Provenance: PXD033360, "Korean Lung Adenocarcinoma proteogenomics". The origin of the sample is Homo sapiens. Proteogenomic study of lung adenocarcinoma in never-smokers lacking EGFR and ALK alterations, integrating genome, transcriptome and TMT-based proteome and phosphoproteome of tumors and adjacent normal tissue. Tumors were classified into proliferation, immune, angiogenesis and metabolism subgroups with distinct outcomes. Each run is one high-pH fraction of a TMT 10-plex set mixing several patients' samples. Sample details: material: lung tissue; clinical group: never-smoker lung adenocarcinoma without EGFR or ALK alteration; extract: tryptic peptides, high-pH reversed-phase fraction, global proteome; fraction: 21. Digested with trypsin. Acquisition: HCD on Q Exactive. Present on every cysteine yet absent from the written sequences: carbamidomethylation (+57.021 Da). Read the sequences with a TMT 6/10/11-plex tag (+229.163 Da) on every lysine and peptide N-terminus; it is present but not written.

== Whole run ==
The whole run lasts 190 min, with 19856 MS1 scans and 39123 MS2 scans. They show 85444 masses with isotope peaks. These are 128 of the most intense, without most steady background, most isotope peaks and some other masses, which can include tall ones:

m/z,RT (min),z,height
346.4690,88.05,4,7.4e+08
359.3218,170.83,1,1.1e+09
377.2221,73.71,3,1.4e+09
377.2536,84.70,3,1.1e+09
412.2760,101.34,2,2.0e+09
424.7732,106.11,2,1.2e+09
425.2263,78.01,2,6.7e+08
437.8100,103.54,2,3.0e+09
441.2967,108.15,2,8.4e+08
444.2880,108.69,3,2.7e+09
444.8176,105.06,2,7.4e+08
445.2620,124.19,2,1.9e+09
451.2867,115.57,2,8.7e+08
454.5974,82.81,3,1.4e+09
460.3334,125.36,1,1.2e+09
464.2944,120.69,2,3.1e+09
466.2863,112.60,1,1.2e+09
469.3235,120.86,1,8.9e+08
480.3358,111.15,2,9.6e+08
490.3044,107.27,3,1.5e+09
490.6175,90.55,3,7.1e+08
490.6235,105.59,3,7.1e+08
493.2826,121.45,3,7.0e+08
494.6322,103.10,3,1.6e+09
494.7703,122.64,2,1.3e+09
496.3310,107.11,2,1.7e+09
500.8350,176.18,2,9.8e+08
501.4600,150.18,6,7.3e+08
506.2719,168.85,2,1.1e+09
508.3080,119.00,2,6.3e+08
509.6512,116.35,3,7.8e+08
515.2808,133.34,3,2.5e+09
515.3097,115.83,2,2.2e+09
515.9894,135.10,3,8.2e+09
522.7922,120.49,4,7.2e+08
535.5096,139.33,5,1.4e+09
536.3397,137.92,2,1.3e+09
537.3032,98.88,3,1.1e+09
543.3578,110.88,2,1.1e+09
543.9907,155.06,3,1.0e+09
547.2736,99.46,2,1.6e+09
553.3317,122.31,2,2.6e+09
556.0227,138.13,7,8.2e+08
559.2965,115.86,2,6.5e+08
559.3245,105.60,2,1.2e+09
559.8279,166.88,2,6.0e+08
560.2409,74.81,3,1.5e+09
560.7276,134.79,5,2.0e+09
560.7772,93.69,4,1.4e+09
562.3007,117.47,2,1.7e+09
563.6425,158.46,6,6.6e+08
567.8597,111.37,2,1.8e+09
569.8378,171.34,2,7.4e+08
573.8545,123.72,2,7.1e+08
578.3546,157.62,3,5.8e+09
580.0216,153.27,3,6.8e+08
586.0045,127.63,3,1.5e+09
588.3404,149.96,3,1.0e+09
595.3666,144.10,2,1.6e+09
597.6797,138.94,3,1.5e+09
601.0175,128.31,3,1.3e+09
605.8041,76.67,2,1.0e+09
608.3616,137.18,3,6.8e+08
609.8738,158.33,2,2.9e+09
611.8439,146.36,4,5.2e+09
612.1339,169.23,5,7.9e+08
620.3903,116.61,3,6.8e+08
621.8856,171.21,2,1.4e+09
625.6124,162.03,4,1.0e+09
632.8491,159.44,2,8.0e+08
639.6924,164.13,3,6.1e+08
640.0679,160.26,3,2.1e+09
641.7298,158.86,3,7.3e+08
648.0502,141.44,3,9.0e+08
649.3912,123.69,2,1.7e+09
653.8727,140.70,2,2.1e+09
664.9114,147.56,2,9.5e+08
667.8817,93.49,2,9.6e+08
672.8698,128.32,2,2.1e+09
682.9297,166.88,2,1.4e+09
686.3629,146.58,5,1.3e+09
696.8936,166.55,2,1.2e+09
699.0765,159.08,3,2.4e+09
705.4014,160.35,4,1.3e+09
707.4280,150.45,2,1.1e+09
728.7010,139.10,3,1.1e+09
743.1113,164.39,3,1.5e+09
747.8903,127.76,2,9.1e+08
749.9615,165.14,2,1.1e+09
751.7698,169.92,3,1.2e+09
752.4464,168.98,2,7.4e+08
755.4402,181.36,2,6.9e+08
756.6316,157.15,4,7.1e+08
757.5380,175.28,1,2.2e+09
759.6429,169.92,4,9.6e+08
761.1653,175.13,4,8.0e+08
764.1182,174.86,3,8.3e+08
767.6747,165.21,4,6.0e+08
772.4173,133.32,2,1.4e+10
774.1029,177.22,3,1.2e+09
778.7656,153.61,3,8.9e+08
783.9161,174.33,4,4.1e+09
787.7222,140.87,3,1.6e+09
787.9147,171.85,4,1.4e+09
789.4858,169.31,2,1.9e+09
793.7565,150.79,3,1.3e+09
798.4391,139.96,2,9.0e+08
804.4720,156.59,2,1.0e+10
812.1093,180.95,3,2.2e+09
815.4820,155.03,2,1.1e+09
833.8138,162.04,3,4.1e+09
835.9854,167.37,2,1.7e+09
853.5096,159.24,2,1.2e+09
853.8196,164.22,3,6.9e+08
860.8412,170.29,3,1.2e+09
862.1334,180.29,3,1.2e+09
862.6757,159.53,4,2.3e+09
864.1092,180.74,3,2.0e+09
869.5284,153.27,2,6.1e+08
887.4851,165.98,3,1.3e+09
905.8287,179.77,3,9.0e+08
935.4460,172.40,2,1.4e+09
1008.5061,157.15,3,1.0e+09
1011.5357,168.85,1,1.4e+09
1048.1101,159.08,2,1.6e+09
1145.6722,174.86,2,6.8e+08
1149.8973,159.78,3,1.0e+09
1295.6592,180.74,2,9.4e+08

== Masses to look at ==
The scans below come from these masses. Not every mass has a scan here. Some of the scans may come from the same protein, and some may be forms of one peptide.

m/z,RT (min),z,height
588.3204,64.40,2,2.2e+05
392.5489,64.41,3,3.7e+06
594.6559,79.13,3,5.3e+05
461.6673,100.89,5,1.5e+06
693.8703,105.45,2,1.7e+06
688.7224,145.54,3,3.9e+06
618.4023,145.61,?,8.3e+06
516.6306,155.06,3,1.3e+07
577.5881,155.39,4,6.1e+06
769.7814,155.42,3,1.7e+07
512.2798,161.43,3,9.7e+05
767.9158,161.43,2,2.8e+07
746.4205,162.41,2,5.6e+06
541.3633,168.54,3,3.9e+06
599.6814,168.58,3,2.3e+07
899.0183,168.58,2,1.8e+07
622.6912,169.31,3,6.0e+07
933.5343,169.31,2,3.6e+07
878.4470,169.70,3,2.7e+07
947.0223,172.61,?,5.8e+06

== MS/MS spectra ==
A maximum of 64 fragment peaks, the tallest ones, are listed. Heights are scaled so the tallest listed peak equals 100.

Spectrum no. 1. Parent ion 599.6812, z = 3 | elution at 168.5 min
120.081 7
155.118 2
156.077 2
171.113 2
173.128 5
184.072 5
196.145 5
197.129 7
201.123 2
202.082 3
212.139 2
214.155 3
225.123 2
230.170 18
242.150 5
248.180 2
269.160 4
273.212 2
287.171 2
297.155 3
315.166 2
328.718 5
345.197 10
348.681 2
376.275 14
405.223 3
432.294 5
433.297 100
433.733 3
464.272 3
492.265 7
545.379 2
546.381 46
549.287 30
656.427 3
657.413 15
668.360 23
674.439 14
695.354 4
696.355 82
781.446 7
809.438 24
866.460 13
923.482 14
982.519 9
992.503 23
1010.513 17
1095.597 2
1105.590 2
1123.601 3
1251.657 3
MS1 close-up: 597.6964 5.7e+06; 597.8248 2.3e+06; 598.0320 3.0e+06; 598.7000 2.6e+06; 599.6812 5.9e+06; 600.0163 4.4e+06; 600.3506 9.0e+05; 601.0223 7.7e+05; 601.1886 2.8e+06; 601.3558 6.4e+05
Top hit: N[Deamidated]FGFIGGSLQIGK
Conf.: 99%
Next best: none in contention
Fragment annotation:
ion	m/z
Imm-F	120.081
internal-IG	171.113
internal-SL-CO	173.128
internal-GGS-H2O	184.072
internal-SL	201.123
internal-GGS	202.082
internal-LQ-CO	214.155
cleaved tag	230.170
internal-LQ	242.150
internal-IGGS	315.166
b1	345.197
y1	376.275
y2	433.297
a2	464.272
b2	492.265
y3	546.381
b3	549.287
y4-H2O	656.427
y4-NH3	657.413
a4	668.360
y4	674.439
b4	696.355
a5	781.446
b5	809.438
b6	866.460
b7	923.482
a8	982.519
b8-H2O	992.503
b8	1010.513
a9	1095.597
b9-H2O	1105.590
b9	1123.601
b10	1251.657

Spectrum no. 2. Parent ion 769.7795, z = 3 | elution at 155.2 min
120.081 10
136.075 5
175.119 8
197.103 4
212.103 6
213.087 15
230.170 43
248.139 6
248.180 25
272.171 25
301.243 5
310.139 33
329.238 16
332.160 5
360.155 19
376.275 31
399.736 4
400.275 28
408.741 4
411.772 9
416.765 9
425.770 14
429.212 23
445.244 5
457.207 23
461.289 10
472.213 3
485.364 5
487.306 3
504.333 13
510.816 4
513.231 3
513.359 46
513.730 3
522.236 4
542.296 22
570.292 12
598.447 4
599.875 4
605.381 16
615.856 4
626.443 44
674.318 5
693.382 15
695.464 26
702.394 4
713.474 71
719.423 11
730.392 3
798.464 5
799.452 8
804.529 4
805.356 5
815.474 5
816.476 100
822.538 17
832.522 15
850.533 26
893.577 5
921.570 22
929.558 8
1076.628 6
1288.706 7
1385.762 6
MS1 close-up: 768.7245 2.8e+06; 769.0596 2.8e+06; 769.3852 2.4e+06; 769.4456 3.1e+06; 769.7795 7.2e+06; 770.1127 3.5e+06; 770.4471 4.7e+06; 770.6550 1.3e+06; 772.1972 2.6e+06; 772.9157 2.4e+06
Top hit: VALLSHAPPDFLPNTQK with an M+1 precursor
Conf.: 99%
Next best: none in contention
Fragment annotation:
ion	m/z
Imm-F	120.081
internal-PN	212.103
internal-PD	213.087
cleaved tag	230.170
a1	301.243
internal-PPD	310.139
b1	329.238
internal-PDF	360.155
y1	376.275
y5-H2O++	399.736
b2	400.275
y5++	408.741
b6-H2O++	416.765
b6++	425.770
internal-PPDF	457.207
b7++	461.289
a3	485.364
y2-NH3	487.306
y2	504.333
b3	513.359
internal-PPDFL	570.292
a4	598.447
y3	605.381
b10++	615.856
b4	626.443
y10++	693.382
b5-H2O	695.464
y4-NH3	702.394
b5	713.474
y4	719.423
y5-H2O	798.464
y5-NH3	799.452
y5	816.476
a6	822.538
b6-H2O	832.522
b6	850.533
a7	893.577
b7	921.570
y6	929.558
y7	1076.628
y9	1288.706
y10	1385.762

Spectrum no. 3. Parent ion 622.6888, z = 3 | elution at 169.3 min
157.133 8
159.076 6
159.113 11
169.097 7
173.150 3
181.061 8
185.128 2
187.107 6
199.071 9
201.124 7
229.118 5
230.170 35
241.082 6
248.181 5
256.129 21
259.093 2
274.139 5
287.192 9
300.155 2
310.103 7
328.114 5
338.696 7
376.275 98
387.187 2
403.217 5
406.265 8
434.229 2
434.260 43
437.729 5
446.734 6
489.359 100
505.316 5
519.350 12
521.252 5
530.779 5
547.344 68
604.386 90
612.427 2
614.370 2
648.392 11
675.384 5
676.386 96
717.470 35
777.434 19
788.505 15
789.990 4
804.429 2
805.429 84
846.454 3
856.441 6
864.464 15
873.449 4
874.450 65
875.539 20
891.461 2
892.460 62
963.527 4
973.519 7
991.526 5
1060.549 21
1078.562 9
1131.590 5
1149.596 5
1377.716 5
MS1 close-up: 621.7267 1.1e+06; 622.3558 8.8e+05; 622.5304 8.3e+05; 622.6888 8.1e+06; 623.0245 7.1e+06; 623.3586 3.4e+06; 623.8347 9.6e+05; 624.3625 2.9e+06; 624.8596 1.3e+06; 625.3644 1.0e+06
Top hit: GFLEESVSALDIK
Conf.: 90%
Next best: none in contention
Fragment annotation:
ion	m/z
internal-AL-CO	157.133
internal-SA	159.076
internal-SV-CO	159.113
internal-SV-H2O	169.097
internal-AL	185.128
internal-SV	187.107
internal-LD-CO	201.124
internal-LD	229.118
cleaved tag	230.170
internal-EE-H2O	241.082
internal-SVS-H2O	256.129
internal-EE	259.093
internal-SVS	274.139
b1	287.192
internal-ALD	300.155
y1	376.275
internal-SALD	387.187
a2	406.265
b2	434.260
y2	489.359
a3	519.350
b3	547.344
y3	604.386
a4	648.392
b4	676.386
y4	717.470
a5	777.434
y5	788.505
b5	805.429
a6	864.464
b6-H2O	874.450
y6	875.539
b6	892.460
b7-H2O	973.519
b7	991.526
b8-H2O	1060.549
b8	1078.562
b9-H2O	1131.590
b9	1149.596
b11	1377.716

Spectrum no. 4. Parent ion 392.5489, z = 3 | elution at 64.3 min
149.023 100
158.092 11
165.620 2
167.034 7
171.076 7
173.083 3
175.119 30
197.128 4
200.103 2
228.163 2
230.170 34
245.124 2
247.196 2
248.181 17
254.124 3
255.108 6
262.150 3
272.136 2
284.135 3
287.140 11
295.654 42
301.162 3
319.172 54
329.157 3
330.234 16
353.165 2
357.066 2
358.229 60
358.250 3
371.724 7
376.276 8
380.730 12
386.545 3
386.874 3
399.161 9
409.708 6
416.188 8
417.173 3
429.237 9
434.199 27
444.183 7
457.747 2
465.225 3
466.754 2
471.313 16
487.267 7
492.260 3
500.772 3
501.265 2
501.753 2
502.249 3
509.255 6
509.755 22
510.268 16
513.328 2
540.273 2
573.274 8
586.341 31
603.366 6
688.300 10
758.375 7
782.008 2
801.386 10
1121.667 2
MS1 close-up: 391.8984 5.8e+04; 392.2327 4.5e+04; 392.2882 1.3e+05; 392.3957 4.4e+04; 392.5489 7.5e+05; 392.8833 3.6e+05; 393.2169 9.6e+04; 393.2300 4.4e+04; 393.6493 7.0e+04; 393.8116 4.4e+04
Top hit: QLDRDGSR
Conf.: 99%
Next best: none in contention
Fragment annotation:
ion	m/z
y1-NH3	158.092
y1	175.119
cleaved tag	230.170
y2-NH3	245.124
y2	262.150
internal-DR	272.136
y5-NH3++	287.140
y5++	295.654
y3-H2O	301.162
y3	319.172
internal-RDG	329.157
a1	330.234
y6++	353.165
b1	358.229
b4++	371.724
p-H2O+++	386.545
p-NH3+++	386.874
y7++	409.708
y4-H2O	416.188
y4-NH3	417.173
b5++	429.237
y4	434.199
internal-DRDG	444.183
b6++	457.747
b2	471.313
b7-H2O++	492.260
b7++	501.265
y5-NH3	573.274
b3	586.341
y6-NH3	688.300
y7-NH3	801.386

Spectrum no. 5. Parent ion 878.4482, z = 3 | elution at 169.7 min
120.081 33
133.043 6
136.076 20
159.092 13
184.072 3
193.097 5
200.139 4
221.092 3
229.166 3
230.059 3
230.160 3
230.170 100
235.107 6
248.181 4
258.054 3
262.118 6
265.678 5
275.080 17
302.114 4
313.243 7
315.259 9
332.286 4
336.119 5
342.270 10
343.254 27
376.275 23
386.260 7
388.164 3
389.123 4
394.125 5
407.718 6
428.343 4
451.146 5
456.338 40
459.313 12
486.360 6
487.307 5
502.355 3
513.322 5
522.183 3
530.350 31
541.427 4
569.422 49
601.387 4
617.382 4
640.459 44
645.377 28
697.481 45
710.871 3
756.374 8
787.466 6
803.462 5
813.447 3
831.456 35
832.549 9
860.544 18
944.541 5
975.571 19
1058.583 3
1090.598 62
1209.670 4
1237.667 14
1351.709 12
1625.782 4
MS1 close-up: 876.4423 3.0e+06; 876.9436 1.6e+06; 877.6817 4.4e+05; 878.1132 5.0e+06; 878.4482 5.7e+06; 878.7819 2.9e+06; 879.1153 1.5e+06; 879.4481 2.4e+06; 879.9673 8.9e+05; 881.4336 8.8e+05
Top hit: LLLAGYDDFNCNIWDAM[Oxidation]K
Conf.: 90%
Next best: none in contention
Fragment annotation:
ion	m/z
Imm-F	120.081
Imm-C(cam)	133.043
Imm-Y	136.076
Imm-W	159.092
internal-GY-CO	193.097
internal-GY	221.092
cleaved tag	230.170
internal-FN	262.118
internal-NC	275.080
internal-WD	302.114
a1	315.259
internal-GYD	336.119
b1	343.254
y1	376.275
internal-CNI	388.164
internal-NCN	389.123
internal-YDD	394.125
a2	428.343
internal-GYDD	451.146
b2	456.338
y2-CH4SO	459.313
y3-CH4SO	530.350
a3	541.427
b3	569.422
b4	640.459
y4-CH4SO	645.377
b5	697.481
y5-CH4SO	831.456
a6	832.549
b6	860.544
y6-CH4SO	944.541
b7	975.571
y7-CH4SO	1058.583
b8	1090.598
a9	1209.670
b9	1237.667
b10	1351.709
b12	1625.782

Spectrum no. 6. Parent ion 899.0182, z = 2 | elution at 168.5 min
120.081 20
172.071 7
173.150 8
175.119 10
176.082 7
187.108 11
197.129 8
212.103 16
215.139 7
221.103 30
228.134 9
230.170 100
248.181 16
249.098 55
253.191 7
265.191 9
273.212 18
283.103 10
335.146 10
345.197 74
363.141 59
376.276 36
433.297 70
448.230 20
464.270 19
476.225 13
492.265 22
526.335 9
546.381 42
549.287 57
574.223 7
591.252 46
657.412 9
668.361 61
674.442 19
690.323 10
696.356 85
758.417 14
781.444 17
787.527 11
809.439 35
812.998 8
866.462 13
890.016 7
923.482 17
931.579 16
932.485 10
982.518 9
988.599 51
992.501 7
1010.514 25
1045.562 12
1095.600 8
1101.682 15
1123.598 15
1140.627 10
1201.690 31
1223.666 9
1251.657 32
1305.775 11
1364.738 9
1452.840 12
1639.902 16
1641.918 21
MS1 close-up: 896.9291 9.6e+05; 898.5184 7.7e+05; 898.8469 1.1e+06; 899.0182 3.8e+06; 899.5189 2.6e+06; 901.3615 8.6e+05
Same neutral mass as scan 1, in a different charge state and at about the same time. Recurring here: that scan's b7, b8, b9, b10, y1, y2, y3 and y4.
Top hit: N[Deamidated]FGFIGGSLQIGK
Conf.: 99%
Next best: none in contention
Fragment annotation:
ion	m/z
Imm-F	120.081
internal-IGG	228.134
cleaved tag	230.170
b1	345.197
y1	376.276
y2	433.297
a2	464.270
b2	492.265
y3	546.381
b3	549.287
y4-NH3	657.412
a4	668.361
y4	674.442
b4	696.356
a5	781.444
y5	787.527
b5	809.439
b6	866.462
p-H2O++	890.016
b7	923.482
y7	931.579
a8	982.518
y8	988.599
b8-H2O	992.501
b8	1010.514
a9	1095.600
y9	1101.682
b9	1123.598
a10	1223.666
b10	1251.657
y11	1305.775
b11	1364.738
y12	1452.840

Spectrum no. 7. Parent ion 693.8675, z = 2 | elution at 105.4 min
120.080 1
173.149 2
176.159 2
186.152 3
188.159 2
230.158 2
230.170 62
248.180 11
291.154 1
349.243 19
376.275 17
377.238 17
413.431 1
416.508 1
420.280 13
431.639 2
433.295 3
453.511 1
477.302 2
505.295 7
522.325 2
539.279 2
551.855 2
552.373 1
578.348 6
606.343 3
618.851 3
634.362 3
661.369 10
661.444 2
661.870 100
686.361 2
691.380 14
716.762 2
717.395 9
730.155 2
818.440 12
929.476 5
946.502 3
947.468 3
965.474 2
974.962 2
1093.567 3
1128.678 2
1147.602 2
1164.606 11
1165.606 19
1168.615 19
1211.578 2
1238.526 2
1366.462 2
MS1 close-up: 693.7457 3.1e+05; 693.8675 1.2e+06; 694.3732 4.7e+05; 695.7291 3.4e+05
Top hit: FQTM[Oxidation]EEK
Conf.: 55%
Next best: none in contention
Fragment annotation:
ion	m/z
Imm-F	120.080
cleaved tag	230.170
a1	349.243
y1	376.275
b1	377.238
a2	477.302
b2	505.295
a3	578.348
b3	606.343
y3	634.362
p-CH4SO++	661.870
y4-CH4SO	717.395
y5-CH4SO	818.440
y6-CH4SO	946.502
b6-CH4SO	947.468

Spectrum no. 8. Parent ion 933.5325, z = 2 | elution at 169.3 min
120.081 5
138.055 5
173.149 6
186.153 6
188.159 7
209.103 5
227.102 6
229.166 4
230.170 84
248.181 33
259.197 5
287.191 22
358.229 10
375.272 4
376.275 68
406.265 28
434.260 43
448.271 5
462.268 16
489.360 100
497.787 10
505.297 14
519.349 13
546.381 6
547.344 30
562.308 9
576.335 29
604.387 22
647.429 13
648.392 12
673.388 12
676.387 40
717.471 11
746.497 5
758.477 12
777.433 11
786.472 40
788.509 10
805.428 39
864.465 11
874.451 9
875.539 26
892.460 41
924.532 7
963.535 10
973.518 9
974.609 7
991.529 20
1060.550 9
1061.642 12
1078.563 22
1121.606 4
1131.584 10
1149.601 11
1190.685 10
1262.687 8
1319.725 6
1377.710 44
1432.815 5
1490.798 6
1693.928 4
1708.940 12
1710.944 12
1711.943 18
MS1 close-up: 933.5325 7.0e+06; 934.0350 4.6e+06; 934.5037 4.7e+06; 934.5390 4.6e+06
The same neutral mass as scan 3, in a different charge state and at about the same time. Recurring here: scan 3's b9, b11, y1, y2, y3, y4, y5 and y6.
Top hit: GFLEESVSALDIK
Conf.: 99%
Next best: none in contention
Fragment annotation:
ion	m/z
Imm-F	120.081
cleaved tag	230.170
a1	259.197
b1	287.191
y1	376.275
a2	406.265
b2	434.260
y2	489.360
a3	519.349
b3	547.344
y3	604.387
a4	648.392
b4	676.387
y4	717.471
a5	777.433
y5	788.509
b5	805.428
a6	864.465
b6-H2O	874.451
y6	875.539
b6	892.460
p-H2O++	924.532
a7	963.535
b7-H2O	973.518
y7	974.609
b7	991.529
b8-H2O	1060.550
y8	1061.642
b8	1078.563
a9	1121.606
b9-H2O	1131.584
b9	1149.601
y9	1190.685
b10	1262.687
y10	1319.725
b11	1377.710
y11	1432.815
b12	1490.798

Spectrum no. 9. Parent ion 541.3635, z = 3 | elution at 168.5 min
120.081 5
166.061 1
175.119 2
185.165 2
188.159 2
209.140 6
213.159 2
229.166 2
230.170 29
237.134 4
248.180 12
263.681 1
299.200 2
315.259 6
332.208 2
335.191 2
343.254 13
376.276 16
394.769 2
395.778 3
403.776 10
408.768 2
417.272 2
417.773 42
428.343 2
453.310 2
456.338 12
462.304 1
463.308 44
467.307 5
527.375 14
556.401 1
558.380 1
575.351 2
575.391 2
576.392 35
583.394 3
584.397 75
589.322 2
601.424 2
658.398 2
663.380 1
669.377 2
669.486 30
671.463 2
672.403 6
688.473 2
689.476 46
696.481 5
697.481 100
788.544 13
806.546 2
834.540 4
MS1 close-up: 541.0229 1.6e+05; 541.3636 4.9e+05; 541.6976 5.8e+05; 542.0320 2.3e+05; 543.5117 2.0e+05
Top hit: LLAGLHVLLSK
Conf.: 99%
Next best: none in contention
Fragment annotation:
ion	m/z
internal-VL-CO	185.165
internal-HV-CO	209.140
internal-VL	213.159
cleaved tag	230.170
internal-HV	237.134
a1	315.259
b1	343.254
y1	376.276
b6-H2O++	408.768
b6++	417.773
a2	428.343
b2	456.338
y2	463.308
b7++	467.307
b3	527.375
a4	556.401
y3-H2O	558.380
y3	576.392
b4	584.397
a5	669.486
y4-H2O	671.463
y4	689.476
b5	697.481
y5	788.544
a6	806.546
b6	834.540

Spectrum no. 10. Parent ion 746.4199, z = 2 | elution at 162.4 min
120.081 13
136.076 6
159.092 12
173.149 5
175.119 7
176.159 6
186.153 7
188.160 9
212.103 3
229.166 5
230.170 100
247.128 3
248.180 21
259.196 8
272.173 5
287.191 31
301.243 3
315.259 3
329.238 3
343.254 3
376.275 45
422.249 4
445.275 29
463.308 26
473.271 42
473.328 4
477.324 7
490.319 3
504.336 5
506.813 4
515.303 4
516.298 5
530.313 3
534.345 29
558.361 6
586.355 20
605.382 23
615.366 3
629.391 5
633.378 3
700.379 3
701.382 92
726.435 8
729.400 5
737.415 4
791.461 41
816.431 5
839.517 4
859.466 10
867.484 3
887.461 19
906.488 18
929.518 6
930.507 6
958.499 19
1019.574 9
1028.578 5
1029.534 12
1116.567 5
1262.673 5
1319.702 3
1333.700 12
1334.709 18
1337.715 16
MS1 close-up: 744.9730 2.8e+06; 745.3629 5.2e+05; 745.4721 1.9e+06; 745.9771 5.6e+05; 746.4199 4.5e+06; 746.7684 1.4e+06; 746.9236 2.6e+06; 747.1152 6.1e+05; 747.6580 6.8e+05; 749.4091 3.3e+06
Top hit: GWIDWAASK
Conf.: 99%
Next best: none in contention
Fragment annotation:
ion	m/z
Imm-W	159.092
cleaved tag	230.170
a1	259.196
b1	287.191
y1	376.275
a2	445.275
y2	463.308
b2	473.271
y3	534.345
a3	558.361
b3	586.355
y4	605.382
b4	701.382
p-H2O++	737.415
y5	791.461
a5	859.466
b5	887.461
y6	906.488
a6	930.507
b6	958.499
y7	1019.574
b7	1029.534
b8	1116.567

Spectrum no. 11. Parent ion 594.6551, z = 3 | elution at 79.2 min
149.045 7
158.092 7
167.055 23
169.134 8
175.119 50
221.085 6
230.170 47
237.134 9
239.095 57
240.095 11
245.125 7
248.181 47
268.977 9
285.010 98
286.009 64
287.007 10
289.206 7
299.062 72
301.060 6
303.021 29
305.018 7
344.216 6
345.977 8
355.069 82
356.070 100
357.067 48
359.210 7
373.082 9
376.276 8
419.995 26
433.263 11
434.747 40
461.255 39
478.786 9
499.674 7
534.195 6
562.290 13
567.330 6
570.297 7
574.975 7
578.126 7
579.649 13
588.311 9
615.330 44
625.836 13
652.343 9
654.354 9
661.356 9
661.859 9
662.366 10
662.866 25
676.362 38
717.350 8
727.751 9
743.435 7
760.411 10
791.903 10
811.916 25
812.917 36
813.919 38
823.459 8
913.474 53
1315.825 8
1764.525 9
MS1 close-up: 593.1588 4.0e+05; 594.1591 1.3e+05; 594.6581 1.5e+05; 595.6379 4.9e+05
Top hit: GSSPGPRPVEGTPASR with an M+1 precursor
Conf.: 99%
Next best: none in contention
Fragment annotation:
ion	m/z
y1-NH3	158.092
y1	175.119
cleaved tag	230.170
y2-NH3	245.125
a3	433.263
b7++	434.747
b3	461.255
y6-H2O	570.297
y6	588.311
b5	615.330
b11++	625.836
y13-NH3++	652.343
b12++	676.362
y7	717.350
b14++	760.411
y9	913.474

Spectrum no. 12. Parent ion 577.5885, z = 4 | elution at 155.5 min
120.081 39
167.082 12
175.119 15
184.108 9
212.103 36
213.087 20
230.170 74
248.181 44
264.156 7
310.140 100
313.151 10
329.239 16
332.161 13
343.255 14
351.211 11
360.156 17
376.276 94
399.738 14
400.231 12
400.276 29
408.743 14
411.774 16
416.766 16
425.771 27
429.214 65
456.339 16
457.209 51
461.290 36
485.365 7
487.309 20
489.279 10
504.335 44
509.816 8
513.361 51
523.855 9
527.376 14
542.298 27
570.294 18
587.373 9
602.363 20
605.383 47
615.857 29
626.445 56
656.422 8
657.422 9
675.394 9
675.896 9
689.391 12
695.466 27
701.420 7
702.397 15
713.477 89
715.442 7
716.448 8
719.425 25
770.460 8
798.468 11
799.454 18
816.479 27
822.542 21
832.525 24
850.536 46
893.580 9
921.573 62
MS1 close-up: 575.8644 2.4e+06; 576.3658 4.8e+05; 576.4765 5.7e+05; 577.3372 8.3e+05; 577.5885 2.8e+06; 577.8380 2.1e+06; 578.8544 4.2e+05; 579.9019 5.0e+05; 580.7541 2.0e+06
Top hit: VALLSHAPPDFLPNTQK with an M+1 precursor
Conf.: 99%
Next best: none in contention
Fragment annotation:
ion	m/z
Imm-F	120.081
internal-PN-CO	184.108
internal-PN	212.103
internal-PD	213.087
cleaved tag	230.170
internal-PPD	310.140
internal-PNT	313.151
b1	329.239
y4-H2O++	351.211
internal-PDF	360.156
y1	376.276
y5-H2O++	399.738
y5-NH3++	400.231
b2	400.276
y5++	408.743
b6-H2O++	416.766
b6++	425.771
internal-PPDF	457.209
b7++	461.290
a3	485.365
y2-NH3	487.309
y2	504.335
b8++	509.816
b3	513.361
internal-PPDFL	570.294
y3-H2O	587.373
y3	605.383
b10++	615.857
b4	626.445
b11++	689.391
b5-H2O	695.466
y4-H2O	701.420
y4-NH3	702.397
b5	713.477
y4	719.425
y5-H2O	798.468
y5-NH3	799.454
y5	816.479
a6	822.542
b6-H2O	832.525
b6	850.536
a7	893.580
b7	921.573

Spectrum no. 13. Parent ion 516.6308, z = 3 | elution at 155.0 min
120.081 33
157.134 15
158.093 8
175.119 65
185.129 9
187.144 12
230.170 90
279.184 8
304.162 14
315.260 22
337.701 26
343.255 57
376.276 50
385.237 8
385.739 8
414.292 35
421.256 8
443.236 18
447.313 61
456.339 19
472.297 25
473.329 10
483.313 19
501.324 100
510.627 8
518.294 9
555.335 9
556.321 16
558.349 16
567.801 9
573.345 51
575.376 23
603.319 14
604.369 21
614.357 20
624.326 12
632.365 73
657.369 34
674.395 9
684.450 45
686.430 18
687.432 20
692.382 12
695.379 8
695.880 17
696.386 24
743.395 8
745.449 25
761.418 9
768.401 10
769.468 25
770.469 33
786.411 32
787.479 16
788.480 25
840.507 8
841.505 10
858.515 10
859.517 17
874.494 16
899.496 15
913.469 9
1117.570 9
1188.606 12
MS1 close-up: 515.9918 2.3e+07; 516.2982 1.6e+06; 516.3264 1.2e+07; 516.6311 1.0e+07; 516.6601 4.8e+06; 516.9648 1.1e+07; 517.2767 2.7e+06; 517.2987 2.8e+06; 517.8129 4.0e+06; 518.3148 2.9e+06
Top hit: LASMLETLRER
Conf.: 99%
Next best: none in contention
Fragment annotation:
ion	m/z
y1-NH3	158.093
y1	175.119
cleaved tag	230.170
y2	304.162
a1	315.260
y5++	337.701
b1	343.255
b2	414.292
y3-NH3	443.236
a3	473.329
b3-H2O	483.313
b3	501.324
p-H2O+++	510.627
y4-H2O	555.335
y4-NH3	556.321
y9++	567.801
y4	573.345
y10++	603.319
a4	604.369
b4-H2O	614.357
b4	632.365
y5-NH3	657.369
y5	674.395
b5	745.449
y6-NH3	786.411
b6	874.494
y7-NH3	899.496
y9-NH3	1117.570
y10-NH3	1188.606

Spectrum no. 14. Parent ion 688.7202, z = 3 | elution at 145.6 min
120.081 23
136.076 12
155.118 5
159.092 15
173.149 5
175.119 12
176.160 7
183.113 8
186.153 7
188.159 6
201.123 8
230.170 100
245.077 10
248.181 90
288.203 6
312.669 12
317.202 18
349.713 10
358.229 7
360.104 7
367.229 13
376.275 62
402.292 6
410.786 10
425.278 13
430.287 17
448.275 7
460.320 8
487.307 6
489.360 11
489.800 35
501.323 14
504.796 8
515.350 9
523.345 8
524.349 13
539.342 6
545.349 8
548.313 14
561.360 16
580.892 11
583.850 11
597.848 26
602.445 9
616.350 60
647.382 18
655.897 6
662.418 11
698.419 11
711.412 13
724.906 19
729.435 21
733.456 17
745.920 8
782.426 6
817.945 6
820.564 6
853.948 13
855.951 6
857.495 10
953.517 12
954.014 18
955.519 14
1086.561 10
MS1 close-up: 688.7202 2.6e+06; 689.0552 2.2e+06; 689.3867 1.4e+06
Top hit: SLADLQNDEVAFRK
Conf.: 99%
Next best: none in contention
Fragment annotation:
ion	m/z
Imm-F	120.081
cleaved tag	230.170
b1	317.202
y4-NH3++	367.229
y1	376.275
a2	402.292
y5++	425.278
b2	430.287
y6++	489.800
b3	501.323
y2-NH3	515.350
b4	616.350
y3-NH3	662.418
y10++	724.906
b5	729.435
y4-NH3	733.456
y11++	782.426
y12++	817.945
b6	857.495
b7-H2O	953.517
b8	1086.561

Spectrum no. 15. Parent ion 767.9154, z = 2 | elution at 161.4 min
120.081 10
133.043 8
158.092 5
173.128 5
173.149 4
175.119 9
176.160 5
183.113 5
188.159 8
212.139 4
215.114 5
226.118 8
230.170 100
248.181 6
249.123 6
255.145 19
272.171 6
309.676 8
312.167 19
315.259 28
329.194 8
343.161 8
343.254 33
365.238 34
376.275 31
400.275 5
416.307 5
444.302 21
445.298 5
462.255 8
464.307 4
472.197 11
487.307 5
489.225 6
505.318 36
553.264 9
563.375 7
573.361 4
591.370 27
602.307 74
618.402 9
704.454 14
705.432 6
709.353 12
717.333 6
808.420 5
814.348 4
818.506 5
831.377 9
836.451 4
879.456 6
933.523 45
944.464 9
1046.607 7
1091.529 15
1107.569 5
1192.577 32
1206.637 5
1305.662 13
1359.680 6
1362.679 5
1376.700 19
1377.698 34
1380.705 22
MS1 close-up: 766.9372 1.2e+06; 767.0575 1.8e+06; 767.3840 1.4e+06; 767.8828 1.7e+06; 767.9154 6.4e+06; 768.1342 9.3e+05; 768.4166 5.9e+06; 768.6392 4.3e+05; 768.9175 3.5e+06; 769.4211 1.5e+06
Top hit: LTFINDLCGPR
Conf.: 99%
Next best: none in contention
Fragment annotation:
ion	m/z
Imm-F	120.081
Imm-C(cam)	133.043
y1-NH3	158.092
y1	175.119
cleaved tag	230.170
internal-TF	249.123
y2-NH3	255.145
y2	272.171
y3-NH3	312.167
a1	315.259
y3	329.194
internal-IND	343.161
b1	343.254
a2	416.307
b2	444.302
y4-NH3	472.197
y4	489.225
a3	563.375
b3-H2O	573.361
b3	591.370
y5	602.307
b4	704.454
y6	717.333
y7-NH3	814.348
y7	831.377
b6	933.523
y8	944.464
b7	1046.607
y9	1091.529
y10	1192.577
b8	1206.637

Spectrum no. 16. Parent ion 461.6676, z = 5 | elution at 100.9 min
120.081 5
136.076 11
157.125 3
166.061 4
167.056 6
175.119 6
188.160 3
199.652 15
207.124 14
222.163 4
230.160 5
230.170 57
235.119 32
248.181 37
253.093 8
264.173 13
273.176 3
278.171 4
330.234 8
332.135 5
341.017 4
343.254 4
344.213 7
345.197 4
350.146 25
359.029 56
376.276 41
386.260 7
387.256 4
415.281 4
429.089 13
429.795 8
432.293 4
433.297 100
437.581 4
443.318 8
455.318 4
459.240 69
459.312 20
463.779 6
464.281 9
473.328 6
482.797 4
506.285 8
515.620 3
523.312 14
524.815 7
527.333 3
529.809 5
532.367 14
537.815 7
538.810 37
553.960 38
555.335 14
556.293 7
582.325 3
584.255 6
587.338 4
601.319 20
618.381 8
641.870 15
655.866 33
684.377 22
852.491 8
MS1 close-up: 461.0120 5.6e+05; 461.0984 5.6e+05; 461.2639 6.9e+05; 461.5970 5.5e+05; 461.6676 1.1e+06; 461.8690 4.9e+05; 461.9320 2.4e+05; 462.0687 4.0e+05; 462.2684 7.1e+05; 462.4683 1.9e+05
Top hit: NDPYKPHPHDLVGK
Conf.: 99%
Next best: none in contention
Fragment annotation:
ion	m/z
Imm-Y	136.076
cleaved tag	230.170
b1	344.213
internal-PHD	350.146
y1	376.276
y2	433.297
b7+++	437.581
b2	459.240
b9+++	515.620
b5-H2O++	529.809
y3	532.367
b5++	538.810
b10+++	553.960
b3	556.293
internal-PHPHD	584.255
b6++	587.338
internal-PYK	618.381
b7++	655.866
internal-PYKPH	852.491

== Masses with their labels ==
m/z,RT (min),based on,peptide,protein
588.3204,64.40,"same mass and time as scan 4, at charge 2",QLDRDGSR,CAPS
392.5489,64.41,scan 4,QLDRDGSR,CAPS
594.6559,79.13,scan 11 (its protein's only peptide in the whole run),GSSPGPRPVEGTPASR with an M+1 precursor,CHAF1B (rests on one peptide)
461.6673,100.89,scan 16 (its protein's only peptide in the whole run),NDPYKPHPHDLVGK,REL (rests on one peptide)
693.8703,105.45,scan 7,FQTM[Oxidation]EEK (uncertain),"RPL3, if the peptide is right"
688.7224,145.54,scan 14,SLADLQNDEVAFRK,RPS3A
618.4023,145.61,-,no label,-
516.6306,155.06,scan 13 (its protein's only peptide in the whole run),LASMLETLRER,CAVIN3 (rests on one peptide)
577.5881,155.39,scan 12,VALLSHAPPDFLPNTQK with an M+1 precursor,COL6A6
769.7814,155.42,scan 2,VALLSHAPPDFLPNTQK with an M+1 precursor,COL6A6
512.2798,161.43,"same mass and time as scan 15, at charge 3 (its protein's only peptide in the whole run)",LTFINDLCGPR,ECM1 (rests on one peptide)
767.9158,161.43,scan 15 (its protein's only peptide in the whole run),LTFINDLCGPR,ECM1 (rests on one peptide)
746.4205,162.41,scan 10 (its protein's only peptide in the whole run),GWIDWAASK,NDRG3 (rests on one peptide)
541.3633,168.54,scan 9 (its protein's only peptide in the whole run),LLAGLHVLLSK,UBR2 (rests on one peptide)
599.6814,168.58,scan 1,N[Deamidated]FGFIGGSLQIGK,COL6A6
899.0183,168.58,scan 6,N[Deamidated]FGFIGGSLQIGK,COL6A6
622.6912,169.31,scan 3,GFLEESVSALDIK,COL6A6
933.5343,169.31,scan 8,GFLEESVSALDIK,COL6A6
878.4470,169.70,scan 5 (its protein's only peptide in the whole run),LLLAGYDDFNCNIWDAM[Oxidation]K,GNB2 (rests on one peptide)
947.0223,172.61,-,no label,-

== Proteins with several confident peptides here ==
- Scans 1, 2, 3, 6, 8 and 12: 3 peptides of Collagen alpha-6(VI) chain (COL6A6, A6NMZ7). These scans cover residues 97-109, 250-262 and 2010-2026 of its 2263 residues.